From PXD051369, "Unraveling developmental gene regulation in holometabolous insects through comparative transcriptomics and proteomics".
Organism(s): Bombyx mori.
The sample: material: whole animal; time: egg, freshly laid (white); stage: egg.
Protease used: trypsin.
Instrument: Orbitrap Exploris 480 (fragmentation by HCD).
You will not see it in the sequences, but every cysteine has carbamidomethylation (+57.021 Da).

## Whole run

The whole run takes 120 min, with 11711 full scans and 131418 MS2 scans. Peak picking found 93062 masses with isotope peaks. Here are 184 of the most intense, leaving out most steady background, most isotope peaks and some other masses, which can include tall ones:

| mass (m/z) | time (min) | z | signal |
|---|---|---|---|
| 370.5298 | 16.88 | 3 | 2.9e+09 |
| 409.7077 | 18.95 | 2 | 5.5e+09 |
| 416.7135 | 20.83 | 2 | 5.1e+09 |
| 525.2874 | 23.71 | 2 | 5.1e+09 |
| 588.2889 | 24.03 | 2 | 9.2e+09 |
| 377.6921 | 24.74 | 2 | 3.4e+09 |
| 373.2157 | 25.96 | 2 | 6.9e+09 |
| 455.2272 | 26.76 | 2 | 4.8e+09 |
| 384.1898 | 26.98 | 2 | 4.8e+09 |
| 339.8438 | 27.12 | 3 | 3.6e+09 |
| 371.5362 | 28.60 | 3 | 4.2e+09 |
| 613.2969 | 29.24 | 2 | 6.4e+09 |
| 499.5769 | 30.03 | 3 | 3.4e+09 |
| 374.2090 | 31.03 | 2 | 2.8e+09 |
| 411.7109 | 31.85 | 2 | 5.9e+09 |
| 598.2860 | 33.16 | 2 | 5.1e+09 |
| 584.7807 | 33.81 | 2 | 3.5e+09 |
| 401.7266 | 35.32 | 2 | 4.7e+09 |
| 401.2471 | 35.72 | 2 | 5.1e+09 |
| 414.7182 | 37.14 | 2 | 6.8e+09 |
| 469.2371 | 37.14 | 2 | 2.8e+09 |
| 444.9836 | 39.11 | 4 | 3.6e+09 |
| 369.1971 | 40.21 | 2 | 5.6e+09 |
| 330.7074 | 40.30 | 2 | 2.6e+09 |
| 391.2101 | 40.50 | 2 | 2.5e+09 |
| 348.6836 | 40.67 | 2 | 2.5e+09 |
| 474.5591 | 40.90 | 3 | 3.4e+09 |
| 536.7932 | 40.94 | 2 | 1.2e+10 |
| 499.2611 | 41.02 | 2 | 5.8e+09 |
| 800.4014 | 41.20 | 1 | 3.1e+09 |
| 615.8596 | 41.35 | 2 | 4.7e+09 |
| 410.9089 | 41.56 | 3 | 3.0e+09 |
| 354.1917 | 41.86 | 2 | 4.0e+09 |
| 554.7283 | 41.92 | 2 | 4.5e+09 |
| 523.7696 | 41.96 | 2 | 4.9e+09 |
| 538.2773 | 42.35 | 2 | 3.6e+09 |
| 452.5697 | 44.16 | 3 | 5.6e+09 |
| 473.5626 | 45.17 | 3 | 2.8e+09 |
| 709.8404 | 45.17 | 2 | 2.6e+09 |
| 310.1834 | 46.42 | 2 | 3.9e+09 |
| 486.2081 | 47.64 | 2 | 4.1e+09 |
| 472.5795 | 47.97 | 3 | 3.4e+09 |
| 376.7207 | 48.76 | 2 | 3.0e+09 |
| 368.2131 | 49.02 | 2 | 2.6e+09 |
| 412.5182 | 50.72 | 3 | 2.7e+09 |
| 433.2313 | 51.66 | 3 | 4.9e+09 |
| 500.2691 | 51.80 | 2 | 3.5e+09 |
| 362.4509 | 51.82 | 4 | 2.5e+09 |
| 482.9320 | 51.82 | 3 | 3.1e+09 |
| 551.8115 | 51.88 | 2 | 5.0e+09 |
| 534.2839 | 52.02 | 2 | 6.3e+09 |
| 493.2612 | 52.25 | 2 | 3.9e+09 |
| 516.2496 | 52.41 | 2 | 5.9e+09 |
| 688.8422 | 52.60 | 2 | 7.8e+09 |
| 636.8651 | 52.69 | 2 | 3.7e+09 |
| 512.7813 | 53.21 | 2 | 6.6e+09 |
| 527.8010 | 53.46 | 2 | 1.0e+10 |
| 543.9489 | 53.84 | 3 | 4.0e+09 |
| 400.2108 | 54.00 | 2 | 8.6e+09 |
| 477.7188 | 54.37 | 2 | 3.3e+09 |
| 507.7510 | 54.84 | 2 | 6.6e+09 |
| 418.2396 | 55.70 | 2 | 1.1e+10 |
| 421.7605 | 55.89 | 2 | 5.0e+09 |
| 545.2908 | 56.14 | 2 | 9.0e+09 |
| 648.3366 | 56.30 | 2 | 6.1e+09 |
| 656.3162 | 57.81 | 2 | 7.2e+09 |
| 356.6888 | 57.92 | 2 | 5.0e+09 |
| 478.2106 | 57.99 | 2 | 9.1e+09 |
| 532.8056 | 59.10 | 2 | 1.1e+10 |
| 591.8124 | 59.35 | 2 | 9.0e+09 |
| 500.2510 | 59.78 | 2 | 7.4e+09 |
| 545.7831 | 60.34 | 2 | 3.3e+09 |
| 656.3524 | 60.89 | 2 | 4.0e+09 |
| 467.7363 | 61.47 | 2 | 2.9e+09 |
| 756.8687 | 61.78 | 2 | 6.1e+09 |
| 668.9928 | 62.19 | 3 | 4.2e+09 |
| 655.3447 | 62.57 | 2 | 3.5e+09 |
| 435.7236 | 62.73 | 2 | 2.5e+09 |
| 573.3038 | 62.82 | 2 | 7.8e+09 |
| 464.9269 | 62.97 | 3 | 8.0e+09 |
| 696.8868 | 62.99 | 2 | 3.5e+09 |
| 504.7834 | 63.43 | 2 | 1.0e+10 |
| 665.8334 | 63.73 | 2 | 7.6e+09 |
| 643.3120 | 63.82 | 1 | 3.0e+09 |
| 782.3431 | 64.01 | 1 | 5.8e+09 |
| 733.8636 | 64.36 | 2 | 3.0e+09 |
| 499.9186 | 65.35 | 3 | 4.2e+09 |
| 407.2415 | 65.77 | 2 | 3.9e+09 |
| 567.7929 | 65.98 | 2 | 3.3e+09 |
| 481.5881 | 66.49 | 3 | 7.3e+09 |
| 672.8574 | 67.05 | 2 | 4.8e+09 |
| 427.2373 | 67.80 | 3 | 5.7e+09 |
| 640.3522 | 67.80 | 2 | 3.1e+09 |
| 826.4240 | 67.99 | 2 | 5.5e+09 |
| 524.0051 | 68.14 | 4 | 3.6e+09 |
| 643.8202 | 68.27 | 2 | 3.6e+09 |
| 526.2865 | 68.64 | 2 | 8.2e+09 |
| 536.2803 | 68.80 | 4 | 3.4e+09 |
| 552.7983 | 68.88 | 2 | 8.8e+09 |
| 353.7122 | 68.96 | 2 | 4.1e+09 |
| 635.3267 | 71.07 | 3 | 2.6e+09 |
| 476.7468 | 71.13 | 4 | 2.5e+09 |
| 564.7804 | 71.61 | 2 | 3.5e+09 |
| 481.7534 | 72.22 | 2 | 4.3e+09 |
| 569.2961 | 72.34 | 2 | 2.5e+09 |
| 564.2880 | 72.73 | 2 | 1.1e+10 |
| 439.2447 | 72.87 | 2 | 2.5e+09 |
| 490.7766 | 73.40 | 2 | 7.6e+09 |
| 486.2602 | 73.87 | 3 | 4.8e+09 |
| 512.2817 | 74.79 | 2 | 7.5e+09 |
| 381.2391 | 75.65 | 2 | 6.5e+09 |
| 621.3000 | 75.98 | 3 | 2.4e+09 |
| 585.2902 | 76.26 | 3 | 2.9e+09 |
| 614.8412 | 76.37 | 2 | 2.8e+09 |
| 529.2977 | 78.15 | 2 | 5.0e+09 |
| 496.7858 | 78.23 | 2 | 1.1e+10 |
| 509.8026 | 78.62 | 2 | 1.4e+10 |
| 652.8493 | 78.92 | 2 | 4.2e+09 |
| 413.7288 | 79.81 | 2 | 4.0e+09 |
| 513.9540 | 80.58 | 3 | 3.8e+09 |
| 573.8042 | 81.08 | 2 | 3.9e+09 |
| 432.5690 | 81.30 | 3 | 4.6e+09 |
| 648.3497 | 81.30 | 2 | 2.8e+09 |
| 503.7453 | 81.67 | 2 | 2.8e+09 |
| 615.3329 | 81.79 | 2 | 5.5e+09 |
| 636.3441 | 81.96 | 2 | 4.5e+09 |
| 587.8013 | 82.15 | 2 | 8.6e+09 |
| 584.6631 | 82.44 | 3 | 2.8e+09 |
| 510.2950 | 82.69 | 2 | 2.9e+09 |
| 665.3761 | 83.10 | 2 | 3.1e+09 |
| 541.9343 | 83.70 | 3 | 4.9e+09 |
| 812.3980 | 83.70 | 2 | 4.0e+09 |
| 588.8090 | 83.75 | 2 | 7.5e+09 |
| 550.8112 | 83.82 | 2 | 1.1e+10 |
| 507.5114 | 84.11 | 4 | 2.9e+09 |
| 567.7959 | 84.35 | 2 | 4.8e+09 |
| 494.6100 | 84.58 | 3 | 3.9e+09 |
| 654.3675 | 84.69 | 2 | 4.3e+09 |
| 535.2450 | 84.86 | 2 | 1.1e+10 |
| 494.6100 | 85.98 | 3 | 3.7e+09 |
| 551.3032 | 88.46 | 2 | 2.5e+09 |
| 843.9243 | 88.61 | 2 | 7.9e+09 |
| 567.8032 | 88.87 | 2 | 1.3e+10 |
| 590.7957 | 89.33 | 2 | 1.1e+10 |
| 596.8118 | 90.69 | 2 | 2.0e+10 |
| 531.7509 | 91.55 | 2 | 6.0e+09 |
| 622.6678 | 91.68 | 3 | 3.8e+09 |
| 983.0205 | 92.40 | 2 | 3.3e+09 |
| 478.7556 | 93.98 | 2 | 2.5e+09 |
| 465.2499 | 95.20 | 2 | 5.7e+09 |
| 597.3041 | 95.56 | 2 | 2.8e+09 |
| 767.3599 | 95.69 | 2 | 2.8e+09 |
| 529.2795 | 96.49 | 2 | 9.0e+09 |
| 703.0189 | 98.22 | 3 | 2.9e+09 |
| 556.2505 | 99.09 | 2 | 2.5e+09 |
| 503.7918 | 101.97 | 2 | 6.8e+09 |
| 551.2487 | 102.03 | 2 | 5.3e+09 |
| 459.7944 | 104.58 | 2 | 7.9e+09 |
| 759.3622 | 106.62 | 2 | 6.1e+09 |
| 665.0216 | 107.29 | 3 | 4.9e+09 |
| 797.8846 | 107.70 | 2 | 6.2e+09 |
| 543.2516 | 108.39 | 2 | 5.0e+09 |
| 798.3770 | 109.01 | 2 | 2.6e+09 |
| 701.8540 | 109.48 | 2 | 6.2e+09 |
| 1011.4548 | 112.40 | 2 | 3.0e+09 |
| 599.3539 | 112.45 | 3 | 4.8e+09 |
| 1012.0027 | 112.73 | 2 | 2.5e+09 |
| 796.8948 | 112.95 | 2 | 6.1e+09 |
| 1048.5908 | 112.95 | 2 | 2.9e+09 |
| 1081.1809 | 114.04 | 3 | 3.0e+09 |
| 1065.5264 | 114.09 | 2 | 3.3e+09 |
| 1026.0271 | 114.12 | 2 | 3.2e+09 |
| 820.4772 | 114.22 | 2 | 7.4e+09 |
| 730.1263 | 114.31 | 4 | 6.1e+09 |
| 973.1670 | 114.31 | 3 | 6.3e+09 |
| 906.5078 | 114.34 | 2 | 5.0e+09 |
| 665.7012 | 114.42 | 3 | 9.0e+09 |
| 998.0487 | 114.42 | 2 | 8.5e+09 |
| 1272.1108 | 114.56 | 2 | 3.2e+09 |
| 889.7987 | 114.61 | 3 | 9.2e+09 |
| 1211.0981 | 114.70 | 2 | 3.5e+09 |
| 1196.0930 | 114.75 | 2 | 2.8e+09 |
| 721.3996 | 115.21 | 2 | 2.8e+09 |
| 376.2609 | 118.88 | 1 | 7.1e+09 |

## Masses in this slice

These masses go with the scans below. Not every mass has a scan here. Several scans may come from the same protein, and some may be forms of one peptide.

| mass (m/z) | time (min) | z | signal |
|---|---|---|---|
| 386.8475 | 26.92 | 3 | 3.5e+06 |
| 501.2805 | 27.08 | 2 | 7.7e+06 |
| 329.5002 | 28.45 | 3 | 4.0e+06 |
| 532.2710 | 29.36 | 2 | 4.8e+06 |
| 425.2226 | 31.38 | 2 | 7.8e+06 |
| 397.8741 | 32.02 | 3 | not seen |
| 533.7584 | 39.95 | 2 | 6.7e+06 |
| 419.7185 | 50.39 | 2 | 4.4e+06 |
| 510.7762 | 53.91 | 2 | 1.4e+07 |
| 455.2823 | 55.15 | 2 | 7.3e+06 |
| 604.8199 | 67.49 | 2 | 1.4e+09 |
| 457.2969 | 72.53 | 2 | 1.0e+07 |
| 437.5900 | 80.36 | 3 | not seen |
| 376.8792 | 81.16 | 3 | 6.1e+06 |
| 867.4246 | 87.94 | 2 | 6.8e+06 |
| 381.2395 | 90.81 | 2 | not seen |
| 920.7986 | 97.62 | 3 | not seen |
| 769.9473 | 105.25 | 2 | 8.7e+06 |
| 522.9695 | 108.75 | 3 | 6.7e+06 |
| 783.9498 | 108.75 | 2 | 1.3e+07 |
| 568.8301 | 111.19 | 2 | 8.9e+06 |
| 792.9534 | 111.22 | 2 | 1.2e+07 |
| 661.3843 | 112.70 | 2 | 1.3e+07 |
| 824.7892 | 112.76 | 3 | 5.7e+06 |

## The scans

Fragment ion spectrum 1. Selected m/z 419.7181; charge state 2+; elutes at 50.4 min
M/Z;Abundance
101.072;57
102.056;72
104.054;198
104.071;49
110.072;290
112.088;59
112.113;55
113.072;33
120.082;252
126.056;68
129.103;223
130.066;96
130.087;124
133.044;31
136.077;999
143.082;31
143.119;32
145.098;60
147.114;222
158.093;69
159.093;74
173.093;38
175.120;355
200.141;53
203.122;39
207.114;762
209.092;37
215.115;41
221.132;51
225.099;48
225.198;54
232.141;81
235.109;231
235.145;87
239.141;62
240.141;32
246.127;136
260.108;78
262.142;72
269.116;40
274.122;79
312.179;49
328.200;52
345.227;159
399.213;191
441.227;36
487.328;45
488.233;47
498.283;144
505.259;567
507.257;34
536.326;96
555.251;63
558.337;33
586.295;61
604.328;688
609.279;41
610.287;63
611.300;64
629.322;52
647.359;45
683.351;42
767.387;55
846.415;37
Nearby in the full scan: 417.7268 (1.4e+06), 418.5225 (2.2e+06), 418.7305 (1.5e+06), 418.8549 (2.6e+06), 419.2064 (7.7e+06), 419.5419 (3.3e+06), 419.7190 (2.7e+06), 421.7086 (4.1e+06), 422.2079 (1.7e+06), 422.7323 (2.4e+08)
Best candidate: AYVCLGR, probability 99%
Source protein: Proteasome-associated protein ECM29-like protein (A0A8R2R823)
Assigned peaks: 136.077 is immonium Y | 207.114 is a2 | 604.328 is y5 | 505.259 is y4 | 175.120 is y1 | 235.109 is b2 | 345.227 is y3 | 246.127 is CL-CO internal | 232.141 is y2 | 274.122 is CL internal | 260.108 is VC internal | 158.093 is y1-NH3 | 112.088 is immonium R-NH3 | 767.387 is y6 | 328.200 is y3-NH3 | 488.233 is y4-NH3 | 215.115 is y2-NH3 | 133.044 is immonium C(cam)

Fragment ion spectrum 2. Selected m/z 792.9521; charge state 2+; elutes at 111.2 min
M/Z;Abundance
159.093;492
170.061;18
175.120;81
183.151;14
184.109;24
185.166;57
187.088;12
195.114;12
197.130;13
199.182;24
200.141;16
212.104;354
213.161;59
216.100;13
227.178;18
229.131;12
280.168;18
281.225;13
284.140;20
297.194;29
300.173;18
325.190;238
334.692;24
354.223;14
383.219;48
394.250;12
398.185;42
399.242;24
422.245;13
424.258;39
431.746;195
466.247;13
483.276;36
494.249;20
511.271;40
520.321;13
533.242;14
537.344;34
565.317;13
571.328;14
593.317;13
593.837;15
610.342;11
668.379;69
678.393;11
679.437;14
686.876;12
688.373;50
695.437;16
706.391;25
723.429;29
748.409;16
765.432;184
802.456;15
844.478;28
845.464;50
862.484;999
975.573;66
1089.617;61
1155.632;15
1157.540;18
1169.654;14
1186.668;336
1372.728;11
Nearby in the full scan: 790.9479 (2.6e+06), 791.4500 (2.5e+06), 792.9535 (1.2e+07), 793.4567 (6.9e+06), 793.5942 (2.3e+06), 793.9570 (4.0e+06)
Best candidate: VLWPNLPPPPALDR, probability 99%
Source protein: Uncharacterized protein (A0A8R2R075)
Assigned peaks: 862.484 is y8 | 159.093 is immonium W | 212.104 is PN internal | 1186.668 is y11 | 325.190 is PNL internal | 431.746 is y8^2 | 765.432 is y7 | 175.120 is y1 | 668.379 is y6 | 975.573 is y9 | 1089.617 is y10 | 213.161 is b2 | 185.166 is a2 | 845.464 is y8-NH3 | 383.219 is y7^2 | 398.185 is WPN internal | 511.271 is LWPN internal | 723.429 is b6 | 844.478 is y8-H2O | 706.391 is b6-NH3 | 399.242 is b3 | 184.109 is PN-CO internal | 284.140 is WP internal | 300.173 is LW internal | 748.409 is y7-NH3 | 593.837 is y11^2 | 571.328 is y5 | 422.245 is PNLP internal | 593.317 is b5-NH3 | 195.114 is PP internal | 686.876 is y12^2 | 610.342 is b5

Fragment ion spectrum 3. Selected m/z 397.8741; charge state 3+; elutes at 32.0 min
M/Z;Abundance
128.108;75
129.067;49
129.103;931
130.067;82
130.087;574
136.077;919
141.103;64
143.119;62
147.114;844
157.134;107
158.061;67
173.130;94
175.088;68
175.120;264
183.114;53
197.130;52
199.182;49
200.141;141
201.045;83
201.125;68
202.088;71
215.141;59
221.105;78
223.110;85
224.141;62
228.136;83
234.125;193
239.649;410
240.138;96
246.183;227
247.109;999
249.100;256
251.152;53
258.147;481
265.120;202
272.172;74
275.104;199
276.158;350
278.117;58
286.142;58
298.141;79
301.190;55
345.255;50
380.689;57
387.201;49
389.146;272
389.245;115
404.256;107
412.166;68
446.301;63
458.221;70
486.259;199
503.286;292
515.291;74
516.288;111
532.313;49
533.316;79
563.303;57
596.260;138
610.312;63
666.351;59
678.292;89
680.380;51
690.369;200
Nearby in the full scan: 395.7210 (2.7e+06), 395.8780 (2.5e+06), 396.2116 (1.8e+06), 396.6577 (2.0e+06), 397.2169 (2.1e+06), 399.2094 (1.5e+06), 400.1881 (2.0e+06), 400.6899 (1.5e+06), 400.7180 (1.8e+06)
Best candidate: QHYTTDTVVK, probability 90%
Source protein: Proteasome-associated protein ECM29-like protein (A0A8R2R823)
Assigned peaks: 129.103 is y1-H2O | 136.077 is immonium Y | 147.114 is y1 | 130.087 is y1-NH3 | 249.100 is b2-NH3 | 246.183 is y2 | 173.130 is y3^2 | 412.166 is b3-NH3 | 446.301 is y4 | 215.141 is y4-NH3^2 | 345.255 is y3

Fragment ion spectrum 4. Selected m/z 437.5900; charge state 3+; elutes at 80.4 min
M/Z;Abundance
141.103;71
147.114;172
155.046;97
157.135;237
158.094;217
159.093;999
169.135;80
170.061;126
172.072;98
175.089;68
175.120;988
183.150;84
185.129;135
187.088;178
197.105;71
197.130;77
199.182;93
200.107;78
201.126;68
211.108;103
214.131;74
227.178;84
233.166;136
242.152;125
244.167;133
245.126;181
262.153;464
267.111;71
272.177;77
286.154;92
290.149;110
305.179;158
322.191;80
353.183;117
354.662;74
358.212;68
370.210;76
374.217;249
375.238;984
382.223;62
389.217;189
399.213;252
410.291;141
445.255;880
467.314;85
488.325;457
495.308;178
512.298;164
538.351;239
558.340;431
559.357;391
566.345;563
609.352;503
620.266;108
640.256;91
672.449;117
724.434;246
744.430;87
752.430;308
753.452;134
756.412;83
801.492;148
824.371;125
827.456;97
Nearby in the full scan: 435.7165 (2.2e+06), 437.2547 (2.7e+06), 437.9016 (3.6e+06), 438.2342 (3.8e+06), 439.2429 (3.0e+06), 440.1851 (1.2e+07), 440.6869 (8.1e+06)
Best candidate: GRPALAWLAAQR via the M+1 peak, probability 99%
Source protein: Uncharacterized protein (A0A8R2R075)
Assigned peaks: 159.093 is immonium W | 175.120 is y1 | 445.255 is y4 | 566.345 is b6 | 558.340 is y5 | 752.430 is b7 | 374.217 is y3 | 724.434 is a7 | 538.351 is a6 | 158.094 is y1-NH3 | 495.308 is b5 | 286.154 is y2-NH3 | 467.314 is a5 | 214.131 is b2 | 197.105 is b2-NH3 | 382.223 is b4

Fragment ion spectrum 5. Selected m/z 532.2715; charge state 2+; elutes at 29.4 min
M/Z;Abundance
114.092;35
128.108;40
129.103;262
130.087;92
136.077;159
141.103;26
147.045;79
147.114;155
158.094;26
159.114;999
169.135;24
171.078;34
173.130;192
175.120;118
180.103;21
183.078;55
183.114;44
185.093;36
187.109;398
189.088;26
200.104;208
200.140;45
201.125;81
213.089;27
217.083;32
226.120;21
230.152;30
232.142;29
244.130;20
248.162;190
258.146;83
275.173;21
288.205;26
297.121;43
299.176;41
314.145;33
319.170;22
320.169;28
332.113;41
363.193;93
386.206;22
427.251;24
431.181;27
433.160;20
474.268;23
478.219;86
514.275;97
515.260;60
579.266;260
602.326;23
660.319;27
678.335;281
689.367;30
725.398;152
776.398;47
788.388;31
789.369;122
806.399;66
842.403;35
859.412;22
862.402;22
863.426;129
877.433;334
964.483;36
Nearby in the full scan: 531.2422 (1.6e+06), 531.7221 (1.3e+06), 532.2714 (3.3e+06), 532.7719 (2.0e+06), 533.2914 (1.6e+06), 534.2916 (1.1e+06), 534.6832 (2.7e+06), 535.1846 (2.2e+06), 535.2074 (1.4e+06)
Best candidate: SVAQVTDDTK, probability 99%
Source protein: Proteasome-associated protein ECM29-like protein (A0A8R2R823)
Assigned peaks: 159.114 is a2 | 187.109 is b2 | 877.433 is y8 | 678.335 is y6 | 129.103 is y1-H2O | 579.266 is y5 | 200.104 is AQ internal | 173.130 is VT-CO internal | 248.162 is y2 | 147.114 is y1 | 789.369 is y7-NH3 | 363.193 is y3 | 130.087 is y1-NH3 | 478.219 is y4 | 258.146 is b3 | 201.125 is VT internal | 806.399 is y7 | 183.114 is VT-H2O internal | 299.176 is VAQ internal | 332.113 is TDD internal | 217.083 is TD internal | 788.388 is y7-H2O | 230.152 is a3 | 660.319 is y6-H2O | 431.181 is VTDD internal | 189.088 is TD-CO internal | 386.206 is b4 | 433.160 is TDDT internal

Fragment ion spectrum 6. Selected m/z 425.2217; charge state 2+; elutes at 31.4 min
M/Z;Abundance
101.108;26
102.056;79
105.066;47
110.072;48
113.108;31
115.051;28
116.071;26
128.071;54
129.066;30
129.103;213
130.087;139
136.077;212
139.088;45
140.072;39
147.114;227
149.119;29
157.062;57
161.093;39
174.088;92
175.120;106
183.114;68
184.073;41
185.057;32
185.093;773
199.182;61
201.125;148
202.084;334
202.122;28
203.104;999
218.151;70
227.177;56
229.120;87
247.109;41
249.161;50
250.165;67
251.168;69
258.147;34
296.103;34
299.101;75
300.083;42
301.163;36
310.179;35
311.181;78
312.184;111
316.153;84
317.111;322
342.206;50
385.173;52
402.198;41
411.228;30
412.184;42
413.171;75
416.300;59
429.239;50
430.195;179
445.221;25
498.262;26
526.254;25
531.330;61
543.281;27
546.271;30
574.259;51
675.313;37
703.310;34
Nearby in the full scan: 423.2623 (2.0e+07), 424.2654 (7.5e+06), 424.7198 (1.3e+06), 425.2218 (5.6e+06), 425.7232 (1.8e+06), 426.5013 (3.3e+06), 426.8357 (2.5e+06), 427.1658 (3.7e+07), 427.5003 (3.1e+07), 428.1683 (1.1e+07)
Best candidate: no reliable match

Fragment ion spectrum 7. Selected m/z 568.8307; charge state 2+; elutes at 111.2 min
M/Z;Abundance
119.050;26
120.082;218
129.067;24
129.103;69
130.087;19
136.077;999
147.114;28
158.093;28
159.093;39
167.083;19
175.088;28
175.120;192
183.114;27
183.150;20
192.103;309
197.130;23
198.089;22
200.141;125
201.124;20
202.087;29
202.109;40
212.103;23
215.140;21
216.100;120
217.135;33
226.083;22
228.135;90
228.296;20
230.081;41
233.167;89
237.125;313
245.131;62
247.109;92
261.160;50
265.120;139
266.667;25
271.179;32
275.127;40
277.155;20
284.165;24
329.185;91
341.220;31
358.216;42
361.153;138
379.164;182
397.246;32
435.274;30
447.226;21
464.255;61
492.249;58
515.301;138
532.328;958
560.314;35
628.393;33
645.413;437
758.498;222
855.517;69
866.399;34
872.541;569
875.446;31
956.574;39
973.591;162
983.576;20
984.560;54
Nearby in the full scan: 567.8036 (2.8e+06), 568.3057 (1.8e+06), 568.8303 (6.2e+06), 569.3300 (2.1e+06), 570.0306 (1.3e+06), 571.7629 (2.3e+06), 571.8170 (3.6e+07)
Best candidate: YTNLLPFLR, probability 99%
Source protein: Proteasome-associated protein ECM29-like protein (A0A8R2R823)
Assigned peaks: 136.077 is immonium Y | 532.328 is y4 | 872.541 is y7 | 645.413 is y5 | 237.125 is a2 | 758.498 is y6 | 120.082 is immonium F | 175.120 is y1 | 379.164 is b3 | 973.591 is y8 | 265.120 is b2 | 515.301 is y4-NH3 | 361.153 is b3-H2O | 200.141 is NL-CO internal | 216.100 is TN internal | 247.109 is b2-H2O | 329.185 is TNL internal | 228.135 is NL internal | 233.167 is FL-CO internal | 855.517 is y7-NH3 | 245.131 is PF internal | 464.255 is a4 | 492.249 is b4 | 261.160 is FL internal | 358.216 is LPF internal | 560.314 is prec-NH3^2 | 217.135 is PF-CO internal | 271.179 is y2-NH3 | 341.220 is NLL internal | 435.274 is y3 | 158.093 is y1-NH3 | 266.667 is y4^2 | 198.089 is TN-H2O internal

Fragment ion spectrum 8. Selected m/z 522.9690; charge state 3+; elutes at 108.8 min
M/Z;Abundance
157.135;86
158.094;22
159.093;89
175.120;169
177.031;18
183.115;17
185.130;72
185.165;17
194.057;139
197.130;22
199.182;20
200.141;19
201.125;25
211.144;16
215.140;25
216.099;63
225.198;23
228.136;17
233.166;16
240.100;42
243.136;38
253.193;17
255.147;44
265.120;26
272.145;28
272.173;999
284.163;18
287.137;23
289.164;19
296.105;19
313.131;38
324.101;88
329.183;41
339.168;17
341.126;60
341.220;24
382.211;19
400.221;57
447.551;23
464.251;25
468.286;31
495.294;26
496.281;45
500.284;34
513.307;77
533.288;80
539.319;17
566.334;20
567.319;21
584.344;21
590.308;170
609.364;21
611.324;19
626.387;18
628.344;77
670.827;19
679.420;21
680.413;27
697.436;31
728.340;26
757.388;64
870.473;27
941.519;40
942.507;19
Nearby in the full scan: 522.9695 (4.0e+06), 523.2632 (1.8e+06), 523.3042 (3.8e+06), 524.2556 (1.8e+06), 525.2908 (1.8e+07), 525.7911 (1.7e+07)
Best candidate: LATNLLALEQLDPR, probability 99%
Source protein: Uncharacterized protein (A0A8R2R075)
Assigned peaks: 272.173 is y2 | 175.120 is y1 | 157.135 is a2 | 628.344 is y5 | 513.307 is b5 | 185.130 is b2 | 757.388 is y6 | 216.099 is TN internal | 400.221 is b4 | 496.281 is b5-NH3 | 255.147 is y2-NH3 | 329.183 is TNL internal | 941.519 is y8 | 243.136 is LE internal | 500.284 is y4 | 697.436 is b7 | 870.473 is y7 | 495.294 is b5-H2O | 215.140 is LE-CO internal | 341.220 is NLL internal | 287.137 is ATN internal | 158.094 is y1-NH3 | 679.420 is b7-H2O | 584.344 is y10^2 | 609.364 is b6-NH3 | 200.141 is NL-CO internal | 382.211 is b4-H2O | 611.324 is y5-NH3 | 626.387 is b6 | 228.136 is NL internal

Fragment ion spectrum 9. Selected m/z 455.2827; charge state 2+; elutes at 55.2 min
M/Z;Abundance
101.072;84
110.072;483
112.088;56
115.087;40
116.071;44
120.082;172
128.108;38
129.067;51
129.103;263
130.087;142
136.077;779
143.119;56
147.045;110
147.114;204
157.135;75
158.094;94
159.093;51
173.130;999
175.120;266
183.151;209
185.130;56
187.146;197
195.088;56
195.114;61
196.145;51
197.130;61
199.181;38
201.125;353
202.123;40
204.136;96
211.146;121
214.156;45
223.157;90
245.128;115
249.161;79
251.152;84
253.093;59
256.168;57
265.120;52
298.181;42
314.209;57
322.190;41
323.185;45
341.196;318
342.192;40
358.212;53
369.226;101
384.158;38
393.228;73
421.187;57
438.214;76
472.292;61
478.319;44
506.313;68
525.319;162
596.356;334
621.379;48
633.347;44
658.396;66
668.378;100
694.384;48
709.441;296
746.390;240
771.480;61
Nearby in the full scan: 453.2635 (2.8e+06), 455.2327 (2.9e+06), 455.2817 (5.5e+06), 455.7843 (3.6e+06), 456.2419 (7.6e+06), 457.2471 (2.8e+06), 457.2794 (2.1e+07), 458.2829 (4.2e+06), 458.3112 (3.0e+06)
Best candidate: SLLAAIHGK, probability 90%
Source protein: Proteasome-associated protein ECM29-like protein (A0A8R2R823)
Assigned peaks: 173.130 is a2 | 110.072 is immonium H | 201.125 is b2 | 596.356 is y6 | 341.196 is y3 | 709.441 is y7 | 129.103 is y1-H2O | 147.114 is y1 | 525.319 is y5 | 130.087 is y1-NH3 | 204.136 is y2 | 223.157 is IH-CO internal | 251.152 is IH internal | 157.135 is LA-CO internal | 393.228 is AAIH internal | 314.209 is b3 | 256.168 is LAA internal | 185.130 is LA internal | 195.088 is HG internal | 323.185 is y3-H2O | 322.190 is AIH internal

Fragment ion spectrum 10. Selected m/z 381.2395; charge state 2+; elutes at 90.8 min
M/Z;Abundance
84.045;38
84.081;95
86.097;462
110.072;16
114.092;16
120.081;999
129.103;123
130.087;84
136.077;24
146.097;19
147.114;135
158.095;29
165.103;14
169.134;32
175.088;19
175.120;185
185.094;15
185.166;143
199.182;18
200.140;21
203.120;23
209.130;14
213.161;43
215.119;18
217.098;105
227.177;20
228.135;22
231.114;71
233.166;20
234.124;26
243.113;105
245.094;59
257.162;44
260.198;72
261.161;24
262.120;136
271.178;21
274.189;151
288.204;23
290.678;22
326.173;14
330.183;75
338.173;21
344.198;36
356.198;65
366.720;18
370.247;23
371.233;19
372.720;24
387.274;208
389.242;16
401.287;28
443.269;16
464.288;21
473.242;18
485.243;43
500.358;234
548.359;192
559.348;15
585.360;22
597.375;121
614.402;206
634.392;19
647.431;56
Best candidate: none found

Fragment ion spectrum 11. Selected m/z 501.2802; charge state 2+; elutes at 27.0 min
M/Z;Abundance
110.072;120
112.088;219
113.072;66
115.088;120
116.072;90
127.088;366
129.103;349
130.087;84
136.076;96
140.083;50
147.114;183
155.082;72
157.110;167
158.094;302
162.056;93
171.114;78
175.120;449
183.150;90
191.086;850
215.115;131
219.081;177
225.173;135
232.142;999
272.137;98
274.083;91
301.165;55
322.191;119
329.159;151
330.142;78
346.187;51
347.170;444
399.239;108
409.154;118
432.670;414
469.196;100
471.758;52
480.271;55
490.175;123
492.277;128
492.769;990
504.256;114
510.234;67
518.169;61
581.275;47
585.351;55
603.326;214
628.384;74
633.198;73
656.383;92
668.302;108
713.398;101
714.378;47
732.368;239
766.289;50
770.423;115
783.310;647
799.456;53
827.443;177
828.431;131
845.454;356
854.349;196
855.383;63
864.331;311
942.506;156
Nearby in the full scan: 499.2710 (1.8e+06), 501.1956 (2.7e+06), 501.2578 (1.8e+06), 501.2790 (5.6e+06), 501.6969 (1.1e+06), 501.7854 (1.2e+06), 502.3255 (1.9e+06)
Best candidate: RIEVSAGGGR, probability 99%
Source protein: Uncharacterized protein (A0A8R2R075)
Assigned peaks: 232.142 is y2 | 492.769 is prec-NH3^2 | 175.120 is y1 | 845.454 is y9 | 158.094 is y1-NH3 | 732.368 is y8 | 112.088 is immonium R-NH3 | 603.326 is y7 | 827.443 is b9 | 157.110 is y1-H2O | 329.159 is y4-NH3 | 828.431 is y9-NH3 | 215.115 is y2-NH3 | 492.277 is prec-H2O^2 | 770.423 is b8 | 504.256 is y6 | 399.239 is b3 | 713.398 is b7 | 272.137 is y3-NH3 | 656.383 is b6 | 628.384 is a6 | 346.187 is y4

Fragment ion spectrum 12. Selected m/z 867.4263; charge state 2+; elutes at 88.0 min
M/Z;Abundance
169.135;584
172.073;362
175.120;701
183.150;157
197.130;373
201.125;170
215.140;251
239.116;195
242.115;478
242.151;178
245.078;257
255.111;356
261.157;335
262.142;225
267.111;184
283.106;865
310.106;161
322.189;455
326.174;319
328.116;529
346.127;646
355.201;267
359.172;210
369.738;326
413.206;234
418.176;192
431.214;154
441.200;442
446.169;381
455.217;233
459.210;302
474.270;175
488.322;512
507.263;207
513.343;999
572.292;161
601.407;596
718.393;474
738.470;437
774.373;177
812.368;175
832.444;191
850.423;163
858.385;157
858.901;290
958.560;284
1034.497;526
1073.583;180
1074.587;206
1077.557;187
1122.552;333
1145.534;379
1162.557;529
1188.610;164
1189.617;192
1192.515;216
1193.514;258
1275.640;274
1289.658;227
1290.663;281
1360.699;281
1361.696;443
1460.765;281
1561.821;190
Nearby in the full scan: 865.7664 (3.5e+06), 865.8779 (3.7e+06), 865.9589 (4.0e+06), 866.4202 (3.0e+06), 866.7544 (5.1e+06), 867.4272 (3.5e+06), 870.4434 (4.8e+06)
Best candidate: EDTLIQSDNPFNVNK, probability 99%
Source protein: Proteasome-associated protein ECM29-like protein (A0A8R2R823)
Assigned peaks: 346.127 is b3 | 1162.557 is y10 | 328.116 is b3-H2O | 1034.497 is y9 | 718.393 is y6 | 441.200 is b4-H2O | 1145.534 is y10-NH3 | 261.157 is y2 | 459.210 is b4 | 1275.640 is y11 | 245.078 is b2 | 359.172 is NPF internal | 832.444 is y7 | 474.270 is y4 | 572.292 is b5 | 431.214 is a4

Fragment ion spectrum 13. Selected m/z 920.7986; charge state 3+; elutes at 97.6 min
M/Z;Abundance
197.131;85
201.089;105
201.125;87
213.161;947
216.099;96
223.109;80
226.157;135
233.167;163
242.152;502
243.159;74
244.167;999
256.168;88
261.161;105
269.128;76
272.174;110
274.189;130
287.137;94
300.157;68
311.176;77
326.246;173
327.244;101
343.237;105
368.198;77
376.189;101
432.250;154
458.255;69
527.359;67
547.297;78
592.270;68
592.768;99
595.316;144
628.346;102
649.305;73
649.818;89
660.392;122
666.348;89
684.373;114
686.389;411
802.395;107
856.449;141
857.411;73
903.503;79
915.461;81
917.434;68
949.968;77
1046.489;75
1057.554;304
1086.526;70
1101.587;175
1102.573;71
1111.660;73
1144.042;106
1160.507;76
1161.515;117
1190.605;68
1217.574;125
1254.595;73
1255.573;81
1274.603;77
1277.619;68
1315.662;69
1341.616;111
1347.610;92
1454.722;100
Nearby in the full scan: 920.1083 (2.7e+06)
Best candidate: IVIFDGESPDENKDVSSEGVDLAVPK via the M+1 peak, probability 90%
Source protein: Proteasome-associated protein ECM29-like protein (A0A8R2R823)
Assigned peaks: 244.167 is y2 | 213.161 is b2 | 1101.587 is y11 | 326.246 is b3 | 226.157 is y2-H2O | 1217.574 is y23^2 | 1144.042 is y22^2 | 343.237 is y3 | 376.189 is IFD internal | 949.968 is y18^2 | 1086.526 is y21^2 | 300.157 is DLA internal | 527.359 is y5

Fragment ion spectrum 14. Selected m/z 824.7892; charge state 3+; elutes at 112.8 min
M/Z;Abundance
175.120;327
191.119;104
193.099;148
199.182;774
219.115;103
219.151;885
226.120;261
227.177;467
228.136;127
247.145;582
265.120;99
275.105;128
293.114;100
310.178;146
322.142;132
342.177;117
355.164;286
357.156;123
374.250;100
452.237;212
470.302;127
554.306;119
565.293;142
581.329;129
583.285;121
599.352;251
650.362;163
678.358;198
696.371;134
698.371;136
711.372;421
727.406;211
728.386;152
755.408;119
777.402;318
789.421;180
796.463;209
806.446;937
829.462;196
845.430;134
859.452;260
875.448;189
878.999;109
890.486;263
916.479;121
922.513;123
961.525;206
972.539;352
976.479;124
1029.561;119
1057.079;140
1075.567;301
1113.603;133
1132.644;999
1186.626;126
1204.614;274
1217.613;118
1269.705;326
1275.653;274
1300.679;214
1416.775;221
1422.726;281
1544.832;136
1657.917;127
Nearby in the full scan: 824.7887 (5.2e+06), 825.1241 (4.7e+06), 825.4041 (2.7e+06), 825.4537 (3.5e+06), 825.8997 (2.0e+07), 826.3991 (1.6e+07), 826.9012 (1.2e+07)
Best candidate: FVINNQVLQFHPLTYQEILR, probability 99%
Source protein: Proteasome-associated protein ECM29-like protein (A0A8R2R823)
Assigned peaks: 1132.644 is y9 | 219.151 is a2 | 247.145 is b2 | 175.120 is y1 | 1269.705 is y10 | 1416.775 is y11 | 829.462 is y13^2 | 1057.079 is y17^2 | 698.371 is b6-H2O | 1544.832 is y12 | 1657.917 is y13 | 1186.626 is b10-NH3 | 922.513 is y7 | 357.156 is NNQ internal | 342.177 is INN internal | 878.999 is y14^2

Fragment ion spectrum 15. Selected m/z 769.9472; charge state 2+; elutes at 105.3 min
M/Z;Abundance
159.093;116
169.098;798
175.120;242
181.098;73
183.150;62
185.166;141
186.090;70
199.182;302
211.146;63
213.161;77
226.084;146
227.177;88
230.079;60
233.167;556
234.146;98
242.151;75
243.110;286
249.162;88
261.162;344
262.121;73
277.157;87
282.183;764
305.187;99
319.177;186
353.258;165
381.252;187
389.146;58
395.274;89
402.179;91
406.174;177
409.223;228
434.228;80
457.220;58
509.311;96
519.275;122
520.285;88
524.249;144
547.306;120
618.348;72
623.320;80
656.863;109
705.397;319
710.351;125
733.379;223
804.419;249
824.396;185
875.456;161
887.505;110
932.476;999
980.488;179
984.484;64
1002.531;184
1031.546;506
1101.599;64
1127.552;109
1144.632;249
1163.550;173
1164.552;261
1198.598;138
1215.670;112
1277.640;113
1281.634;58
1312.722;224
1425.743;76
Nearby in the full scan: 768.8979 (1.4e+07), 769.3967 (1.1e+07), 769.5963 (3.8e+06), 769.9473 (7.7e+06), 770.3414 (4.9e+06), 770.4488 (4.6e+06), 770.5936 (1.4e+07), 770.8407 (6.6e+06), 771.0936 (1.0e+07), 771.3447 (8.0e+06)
Best candidate: LIPALVGAAGELESAK, probability 99%
Source protein: Proteasome-associated protein ECM29-like protein (A0A8R2R823)
Assigned peaks: 932.476 is y10 | 282.183 is IPA internal | 1031.546 is y11 | 199.182 is a2 | 1144.632 is y12 | 804.419 is y8 | 1312.722 is y14 | 733.379 is y7 | 381.252 is PALV internal | 875.456 is y9 | 1215.670 is y13 | 656.863 is y14^2 | 305.187 is y3 | 509.311 is PALVGA internal | 227.177 is b2 | 434.228 is y4

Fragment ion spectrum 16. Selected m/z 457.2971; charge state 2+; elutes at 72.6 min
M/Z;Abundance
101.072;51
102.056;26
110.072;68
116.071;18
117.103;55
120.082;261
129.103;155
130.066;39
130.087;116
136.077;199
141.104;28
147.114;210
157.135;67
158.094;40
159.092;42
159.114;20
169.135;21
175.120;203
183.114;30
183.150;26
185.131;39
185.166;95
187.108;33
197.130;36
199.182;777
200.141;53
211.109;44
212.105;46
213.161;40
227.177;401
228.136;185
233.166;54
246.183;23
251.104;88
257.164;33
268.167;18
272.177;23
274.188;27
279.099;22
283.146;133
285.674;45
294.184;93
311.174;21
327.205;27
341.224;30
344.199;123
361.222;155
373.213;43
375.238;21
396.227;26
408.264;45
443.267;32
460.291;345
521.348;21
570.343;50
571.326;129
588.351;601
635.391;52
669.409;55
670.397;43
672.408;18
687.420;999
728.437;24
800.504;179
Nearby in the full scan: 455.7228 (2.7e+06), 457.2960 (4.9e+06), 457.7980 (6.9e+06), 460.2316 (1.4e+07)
Best candidate: LLVQVSVR, probability 99%
Source protein: Uncharacterized protein (A0A8R2R075)
Assigned peaks: 687.420 is y6 | 199.182 is a2 | 588.351 is y5 | 227.177 is b2 | 460.291 is y4 | 175.120 is y1 | 228.136 is VQ internal | 800.504 is y7 | 361.222 is y3 | 571.326 is y5-NH3 | 344.199 is y3-NH3 | 185.166 is LV-CO internal | 669.409 is y6-H2O | 200.141 is VQ-CO internal | 101.072 is immonium Q | 570.343 is y5-H2O | 285.674 is y5-H2O^2 | 670.397 is y6-NH3 | 213.161 is LV internal | 158.094 is y1-NH3 | 257.164 is y2-NH3 | 187.108 is VS internal | 443.267 is y4-NH3 | 341.224 is LVQ internal | 327.205 is VQV internal | 274.188 is y2 | 159.114 is VS-CO internal

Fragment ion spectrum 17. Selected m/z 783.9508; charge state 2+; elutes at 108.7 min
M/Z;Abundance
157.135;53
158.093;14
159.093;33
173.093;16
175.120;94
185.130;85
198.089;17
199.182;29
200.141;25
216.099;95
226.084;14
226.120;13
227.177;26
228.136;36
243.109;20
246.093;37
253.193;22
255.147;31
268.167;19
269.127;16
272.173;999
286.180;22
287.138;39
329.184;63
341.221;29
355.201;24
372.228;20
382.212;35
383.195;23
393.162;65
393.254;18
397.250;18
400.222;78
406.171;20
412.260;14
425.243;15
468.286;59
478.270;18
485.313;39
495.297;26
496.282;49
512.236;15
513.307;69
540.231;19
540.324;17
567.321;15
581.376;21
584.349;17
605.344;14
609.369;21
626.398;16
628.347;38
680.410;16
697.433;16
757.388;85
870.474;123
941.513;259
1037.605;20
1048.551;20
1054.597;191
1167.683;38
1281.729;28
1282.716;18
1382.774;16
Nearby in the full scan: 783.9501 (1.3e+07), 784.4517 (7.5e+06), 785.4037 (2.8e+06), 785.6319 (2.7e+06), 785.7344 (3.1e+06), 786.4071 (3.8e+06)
Same neutral mass as scan 8, in a different charge state and at about the same time. Recurring here: scan 8's b7, y1, y2, y5, y6, y7, y8 and y10^2.
Best candidate: LATNLLALEQLDPR, probability 99%
Source protein: Uncharacterized protein (A0A8R2R075)
Assigned peaks: 272.173 is y2 | 941.513 is y8 | 1054.597 is y9 | 870.474 is y7 | 216.099 is TN internal | 175.120 is y1 | 185.130 is b2 | 757.388 is y6 | 400.222 is b4 | 513.307 is b5 | 329.184 is TNL internal | 157.135 is a2 | 496.282 is b5-NH3 | 287.138 is ATN internal | 485.313 is a5 | 628.347 is y5 | 1167.683 is y10 | 228.136 is NL internal | 382.212 is b4-H2O | 255.147 is y2-NH3 | 341.221 is NLL internal | 199.182 is LL-CO internal | 1281.729 is y11 | 227.177 is LL internal | 495.297 is b5-H2O | 200.141 is NL-CO internal | 383.195 is b4-NH3 | 286.180 is b3 | 609.369 is b6-NH3 | 372.228 is a4 | 268.167 is b3-H2O | 198.089 is TN-H2O internal | 584.349 is y10^2 | 1382.774 is y12 | 173.093 is AT internal | 697.433 is b7 | 269.127 is ATN-H2O internal | 626.398 is b6 | 158.093 is y1-NH3 | 412.260 is NLLA internal

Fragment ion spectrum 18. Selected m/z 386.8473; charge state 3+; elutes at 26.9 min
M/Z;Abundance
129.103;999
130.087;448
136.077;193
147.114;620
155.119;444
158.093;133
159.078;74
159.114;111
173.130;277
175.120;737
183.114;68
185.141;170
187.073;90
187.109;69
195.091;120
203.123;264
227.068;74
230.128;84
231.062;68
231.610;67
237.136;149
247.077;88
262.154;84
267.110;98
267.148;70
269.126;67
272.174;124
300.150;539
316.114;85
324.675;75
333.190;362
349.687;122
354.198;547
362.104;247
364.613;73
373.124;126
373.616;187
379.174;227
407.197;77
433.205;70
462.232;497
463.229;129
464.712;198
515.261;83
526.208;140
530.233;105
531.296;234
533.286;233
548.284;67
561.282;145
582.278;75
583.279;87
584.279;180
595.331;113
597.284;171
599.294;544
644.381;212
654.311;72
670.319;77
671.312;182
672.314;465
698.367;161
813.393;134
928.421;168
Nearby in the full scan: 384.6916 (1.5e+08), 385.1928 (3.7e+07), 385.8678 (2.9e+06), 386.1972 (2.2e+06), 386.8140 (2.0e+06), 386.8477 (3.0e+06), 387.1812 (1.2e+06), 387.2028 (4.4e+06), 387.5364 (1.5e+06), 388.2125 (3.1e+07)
Best candidate: VMDDVHEGTR, probability 99%
Source protein: Proteasome-associated protein ECM29-like protein (A0A8R2R823)
Assigned peaks: 175.120 is y1 | 599.294 is y5 | 300.150 is y5^2 | 462.232 is y4 | 333.190 is y3 | 203.123 is a2 | 362.104 is MDD internal | 464.712 is y8^2 | 928.421 is y8 | 698.367 is y6 | 813.393 is y7 | 158.093 is y1-NH3 | 349.687 is y6^2 | 530.233 is y9^2 | 407.197 is y7^2

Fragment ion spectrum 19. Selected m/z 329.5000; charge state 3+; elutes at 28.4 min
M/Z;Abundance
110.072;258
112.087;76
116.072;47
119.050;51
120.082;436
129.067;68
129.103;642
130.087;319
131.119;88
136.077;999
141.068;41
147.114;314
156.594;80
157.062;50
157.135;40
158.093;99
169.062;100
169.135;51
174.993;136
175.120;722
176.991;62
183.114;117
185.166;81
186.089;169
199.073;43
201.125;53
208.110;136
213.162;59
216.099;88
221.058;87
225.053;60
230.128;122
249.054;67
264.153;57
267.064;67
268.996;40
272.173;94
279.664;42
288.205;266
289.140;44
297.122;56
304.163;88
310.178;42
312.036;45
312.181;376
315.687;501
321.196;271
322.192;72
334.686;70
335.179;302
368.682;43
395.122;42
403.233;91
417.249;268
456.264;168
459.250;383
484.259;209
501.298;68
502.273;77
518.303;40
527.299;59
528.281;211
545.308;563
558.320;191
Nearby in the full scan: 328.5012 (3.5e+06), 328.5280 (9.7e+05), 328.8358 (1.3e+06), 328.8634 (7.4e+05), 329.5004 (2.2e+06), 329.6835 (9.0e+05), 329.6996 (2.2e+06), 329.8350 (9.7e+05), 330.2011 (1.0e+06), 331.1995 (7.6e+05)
Best candidate: NEGQVFHR, probability 95%
Source protein: Uncharacterized protein (A0A8R2R075)
Assigned peaks: 175.120 is y1 | 120.082 is immonium F | 459.250 is y3 | 312.181 is y2 | 335.179 is y5-NH3^2 | 110.072 is immonium H | 558.320 is y4 | 230.128 is y3^2 | 158.093 is y1-NH3 | 216.099 is a2 | 156.594 is y2^2 | 112.087 is immonium R-NH3 | 279.664 is y4^2

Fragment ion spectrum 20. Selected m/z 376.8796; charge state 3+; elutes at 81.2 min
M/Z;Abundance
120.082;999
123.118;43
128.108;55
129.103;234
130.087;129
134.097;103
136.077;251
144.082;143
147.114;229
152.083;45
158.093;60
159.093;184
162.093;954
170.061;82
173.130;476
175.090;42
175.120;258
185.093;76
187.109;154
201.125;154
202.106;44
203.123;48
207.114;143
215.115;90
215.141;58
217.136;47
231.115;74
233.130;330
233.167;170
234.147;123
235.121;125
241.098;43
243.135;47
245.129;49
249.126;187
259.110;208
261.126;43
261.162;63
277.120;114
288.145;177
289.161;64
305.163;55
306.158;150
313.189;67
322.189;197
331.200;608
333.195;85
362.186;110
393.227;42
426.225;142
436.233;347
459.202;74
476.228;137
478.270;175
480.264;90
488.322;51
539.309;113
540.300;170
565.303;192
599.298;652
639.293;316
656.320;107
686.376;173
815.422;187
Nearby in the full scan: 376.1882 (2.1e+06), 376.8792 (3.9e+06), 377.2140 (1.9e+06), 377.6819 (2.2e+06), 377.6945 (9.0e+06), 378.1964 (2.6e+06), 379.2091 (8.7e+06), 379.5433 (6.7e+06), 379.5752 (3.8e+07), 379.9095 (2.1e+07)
Best candidate: LSLEFLHNR, probability 99%
Source protein: CTLH domain-containing protein (A0A8R1WJ95)
Assigned peaks: 120.082 is immonium F | 173.130 is a2 | 175.120 is y1 | 815.422 is y6 | 686.376 is y5 | 201.125 is b2 | 426.225 is y3 | 539.309 is y4 | 289.161 is y2 | 158.093 is y1-NH3

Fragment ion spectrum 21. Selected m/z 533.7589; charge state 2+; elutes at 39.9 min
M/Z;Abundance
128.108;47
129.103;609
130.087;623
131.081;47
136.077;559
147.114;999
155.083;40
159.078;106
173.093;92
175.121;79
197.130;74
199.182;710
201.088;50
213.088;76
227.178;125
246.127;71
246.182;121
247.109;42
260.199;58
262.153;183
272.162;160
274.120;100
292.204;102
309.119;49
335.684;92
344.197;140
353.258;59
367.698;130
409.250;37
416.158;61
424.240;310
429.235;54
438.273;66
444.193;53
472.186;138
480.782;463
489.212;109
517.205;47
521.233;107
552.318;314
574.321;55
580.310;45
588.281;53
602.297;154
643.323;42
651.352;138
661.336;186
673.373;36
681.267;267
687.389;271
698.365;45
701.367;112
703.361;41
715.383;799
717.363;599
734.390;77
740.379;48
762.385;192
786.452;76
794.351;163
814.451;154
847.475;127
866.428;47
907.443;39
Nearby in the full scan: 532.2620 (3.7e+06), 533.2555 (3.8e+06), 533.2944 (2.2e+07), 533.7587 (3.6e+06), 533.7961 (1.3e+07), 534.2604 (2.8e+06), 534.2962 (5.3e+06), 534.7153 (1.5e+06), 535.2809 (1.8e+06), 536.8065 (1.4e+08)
Best candidate: SALLCGSDSR via the M+1 peak, probability 90%
Source protein: Uncharacterized protein (A0A8R2R075)
Assigned peaks: 681.267 is y6 | 262.153 is y2 | 794.351 is y7 | 272.162 is b3 | 602.297 is b6 | 521.233 is y5 | 159.078 is b2 | 175.121 is y1 | 131.081 is a2 | 907.443 is y8

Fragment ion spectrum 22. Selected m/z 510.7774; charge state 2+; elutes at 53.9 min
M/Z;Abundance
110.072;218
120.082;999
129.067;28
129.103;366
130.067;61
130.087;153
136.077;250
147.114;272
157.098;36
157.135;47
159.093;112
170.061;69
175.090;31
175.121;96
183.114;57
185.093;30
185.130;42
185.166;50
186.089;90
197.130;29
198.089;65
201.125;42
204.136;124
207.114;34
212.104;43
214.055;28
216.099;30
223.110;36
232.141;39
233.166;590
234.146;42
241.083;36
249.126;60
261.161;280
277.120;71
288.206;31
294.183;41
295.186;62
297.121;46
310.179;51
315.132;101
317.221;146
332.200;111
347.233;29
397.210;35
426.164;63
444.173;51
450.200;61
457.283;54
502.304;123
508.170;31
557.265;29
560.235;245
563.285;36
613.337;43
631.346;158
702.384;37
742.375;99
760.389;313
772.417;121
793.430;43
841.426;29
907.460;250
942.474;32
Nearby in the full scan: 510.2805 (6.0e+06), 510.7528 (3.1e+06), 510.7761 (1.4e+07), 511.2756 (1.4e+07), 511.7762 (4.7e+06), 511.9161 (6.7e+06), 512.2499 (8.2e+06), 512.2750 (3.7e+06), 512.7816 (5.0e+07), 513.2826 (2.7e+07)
Best candidate: IFEEGQLGK, probability 90%
Source protein: Proteasome-associated protein ECM29-like protein (A0A8R2R823)
Assigned peaks: 120.082 is immonium F | 233.166 is a2 | 129.103 is y1-H2O | 760.389 is y7 | 261.161 is b2 | 147.114 is y1 | 907.460 is y8 | 631.346 is y6 | 130.087 is y1-NH3 | 317.221 is y3 | 204.136 is y2 | 502.304 is y5 | 315.132 is EGQ internal | 742.375 is y7-H2O | 186.089 is GQ internal | 277.120 is FE internal | 249.126 is FE-CO internal | 444.173 is EEGQ internal | 297.121 is EGQ-H2O internal | 613.337 is y6-H2O

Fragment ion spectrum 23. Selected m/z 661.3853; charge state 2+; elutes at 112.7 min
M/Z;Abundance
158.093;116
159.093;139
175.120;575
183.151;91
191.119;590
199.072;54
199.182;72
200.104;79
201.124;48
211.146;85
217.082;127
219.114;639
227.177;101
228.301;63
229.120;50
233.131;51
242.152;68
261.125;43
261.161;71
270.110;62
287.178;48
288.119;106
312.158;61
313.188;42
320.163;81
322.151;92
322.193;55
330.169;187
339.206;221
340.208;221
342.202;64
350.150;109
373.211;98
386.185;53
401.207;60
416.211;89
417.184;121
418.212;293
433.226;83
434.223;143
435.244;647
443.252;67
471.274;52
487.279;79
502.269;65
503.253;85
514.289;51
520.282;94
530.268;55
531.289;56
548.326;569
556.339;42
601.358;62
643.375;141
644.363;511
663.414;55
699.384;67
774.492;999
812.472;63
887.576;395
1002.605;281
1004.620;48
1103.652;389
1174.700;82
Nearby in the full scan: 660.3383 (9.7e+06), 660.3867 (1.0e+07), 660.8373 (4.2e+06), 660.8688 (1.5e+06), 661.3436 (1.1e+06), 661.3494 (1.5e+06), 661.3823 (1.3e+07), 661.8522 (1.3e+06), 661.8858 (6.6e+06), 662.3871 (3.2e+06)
Best candidate: FATDILLLPYR, probability 99%
Source protein: Proteasome-associated protein ECM29-like protein (A0A8R2R823)
Assigned peaks: 774.492 is y6 | 219.114 is b2 | 191.119 is a2 | 175.120 is y1 | 548.326 is y4 | 887.576 is y7 | 1103.652 is y9 | 418.212 is y3-NH3 | 1002.605 is y8 | 330.169 is TDI internal | 217.082 is TD internal | 417.184 is b4-H2O | 158.093 is y1-NH3 | 288.119 is ATD internal | 227.177 is IL internal | 183.151 is LP-CO internal | 211.146 is LP internal | 1174.700 is y10 | 320.163 is b3 | 199.182 is IL-CO internal | 443.252 is TDIL internal | 342.202 is DIL internal | 270.110 is ATD-H2O internal | 312.158 is TDI-H2O internal | 401.207 is ATDI internal | 530.268 is b5-H2O | 199.072 is TD-H2O internal | 233.131 is PY-CO internal | 229.120 is DI internal | 201.124 is DI-CO internal | 261.125 is PY internal

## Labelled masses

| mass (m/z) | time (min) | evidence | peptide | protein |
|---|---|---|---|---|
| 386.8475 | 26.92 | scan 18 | VMDDVHEGTR | Proteasome-associated protein ECM29-like protein (A0A8R2R823) |
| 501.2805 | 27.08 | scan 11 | RIEVSAGGGR | Uncharacterized protein (A0A8R2R075) |
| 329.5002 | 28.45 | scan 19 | NEGQVFHR | Uncharacterized protein (A0A8R2R075) |
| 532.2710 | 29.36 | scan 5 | SVAQVTDDTK | Proteasome-associated protein ECM29-like protein (A0A8R2R823) |
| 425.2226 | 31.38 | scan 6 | unlabelled | - |
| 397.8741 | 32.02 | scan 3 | QHYTTDTVVK | Proteasome-associated protein ECM29-like protein (A0A8R2R823) |
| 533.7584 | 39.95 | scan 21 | SALLCGSDSR via the M+1 peak | Uncharacterized protein (A0A8R2R075) |
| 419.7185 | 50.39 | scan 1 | AYVCLGR | Proteasome-associated protein ECM29-like protein (A0A8R2R823) |
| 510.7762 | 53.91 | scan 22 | IFEEGQLGK | Proteasome-associated protein ECM29-like protein (A0A8R2R823) |
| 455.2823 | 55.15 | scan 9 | SLLAAIHGK | Proteasome-associated protein ECM29-like protein (A0A8R2R823) |
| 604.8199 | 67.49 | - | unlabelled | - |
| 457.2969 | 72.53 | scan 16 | LLVQVSVR | Uncharacterized protein (A0A8R2R075) |
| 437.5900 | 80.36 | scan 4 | GRPALAWLAAQR via the M+1 peak | Uncharacterized protein (A0A8R2R075) |
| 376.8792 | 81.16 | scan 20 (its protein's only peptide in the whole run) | LSLEFLHNR | CTLH domain-containing protein (A0A8R1WJ95) (rests on one peptide) |
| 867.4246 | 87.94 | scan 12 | EDTLIQSDNPFNVNK | Proteasome-associated protein ECM29-like protein (A0A8R2R823) |
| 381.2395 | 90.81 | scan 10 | unlabelled | - |
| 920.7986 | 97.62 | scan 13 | IVIFDGESPDENKDVSSEGVDLAVPK via the M+1 peak | Proteasome-associated protein ECM29-like protein (A0A8R2R823) |
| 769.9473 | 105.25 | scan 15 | LIPALVGAAGELESAK | Proteasome-associated protein ECM29-like protein (A0A8R2R823) |
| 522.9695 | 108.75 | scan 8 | LATNLLALEQLDPR | Uncharacterized protein (A0A8R2R075) |
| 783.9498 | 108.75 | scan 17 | LATNLLALEQLDPR | Uncharacterized protein (A0A8R2R075) |
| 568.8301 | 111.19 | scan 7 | YTNLLPFLR | Proteasome-associated protein ECM29-like protein (A0A8R2R823) |
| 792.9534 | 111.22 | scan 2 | VLWPNLPPPPALDR | Uncharacterized protein (A0A8R2R075) |
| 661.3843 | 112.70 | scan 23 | FATDILLLPYR | Proteasome-associated protein ECM29-like protein (A0A8R2R823) |
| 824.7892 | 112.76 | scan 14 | FVINNQVLQFHPLTYQEILR | Proteasome-associated protein ECM29-like protein (A0A8R2R823) |

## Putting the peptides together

- Scans 1, 3, 5, 7, 9, 12, 13, 14, 15, 18, 22 and 23: 12 peptides of Proteasome-associated protein ECM29-like protein (A0A8R2R823). These scans cover residues 172-182, 390-396, 570-595, 620-639, 717-725, 857-871, 1087-1105, 1263-1272, 1347-1362, 1389-1398 and 1616-1624 of its 1897 residues.
- Scans 2, 4, 8, 11, 16, 17, 19 and 21: 7 peptides of Uncharacterized protein (A0A8R2R075). These scans cover residues 977-986, 1043-1056, 1112-1125, 1142-1149, 1299-1310, 1407-1414 and 1478-1487 of its 1771 residues.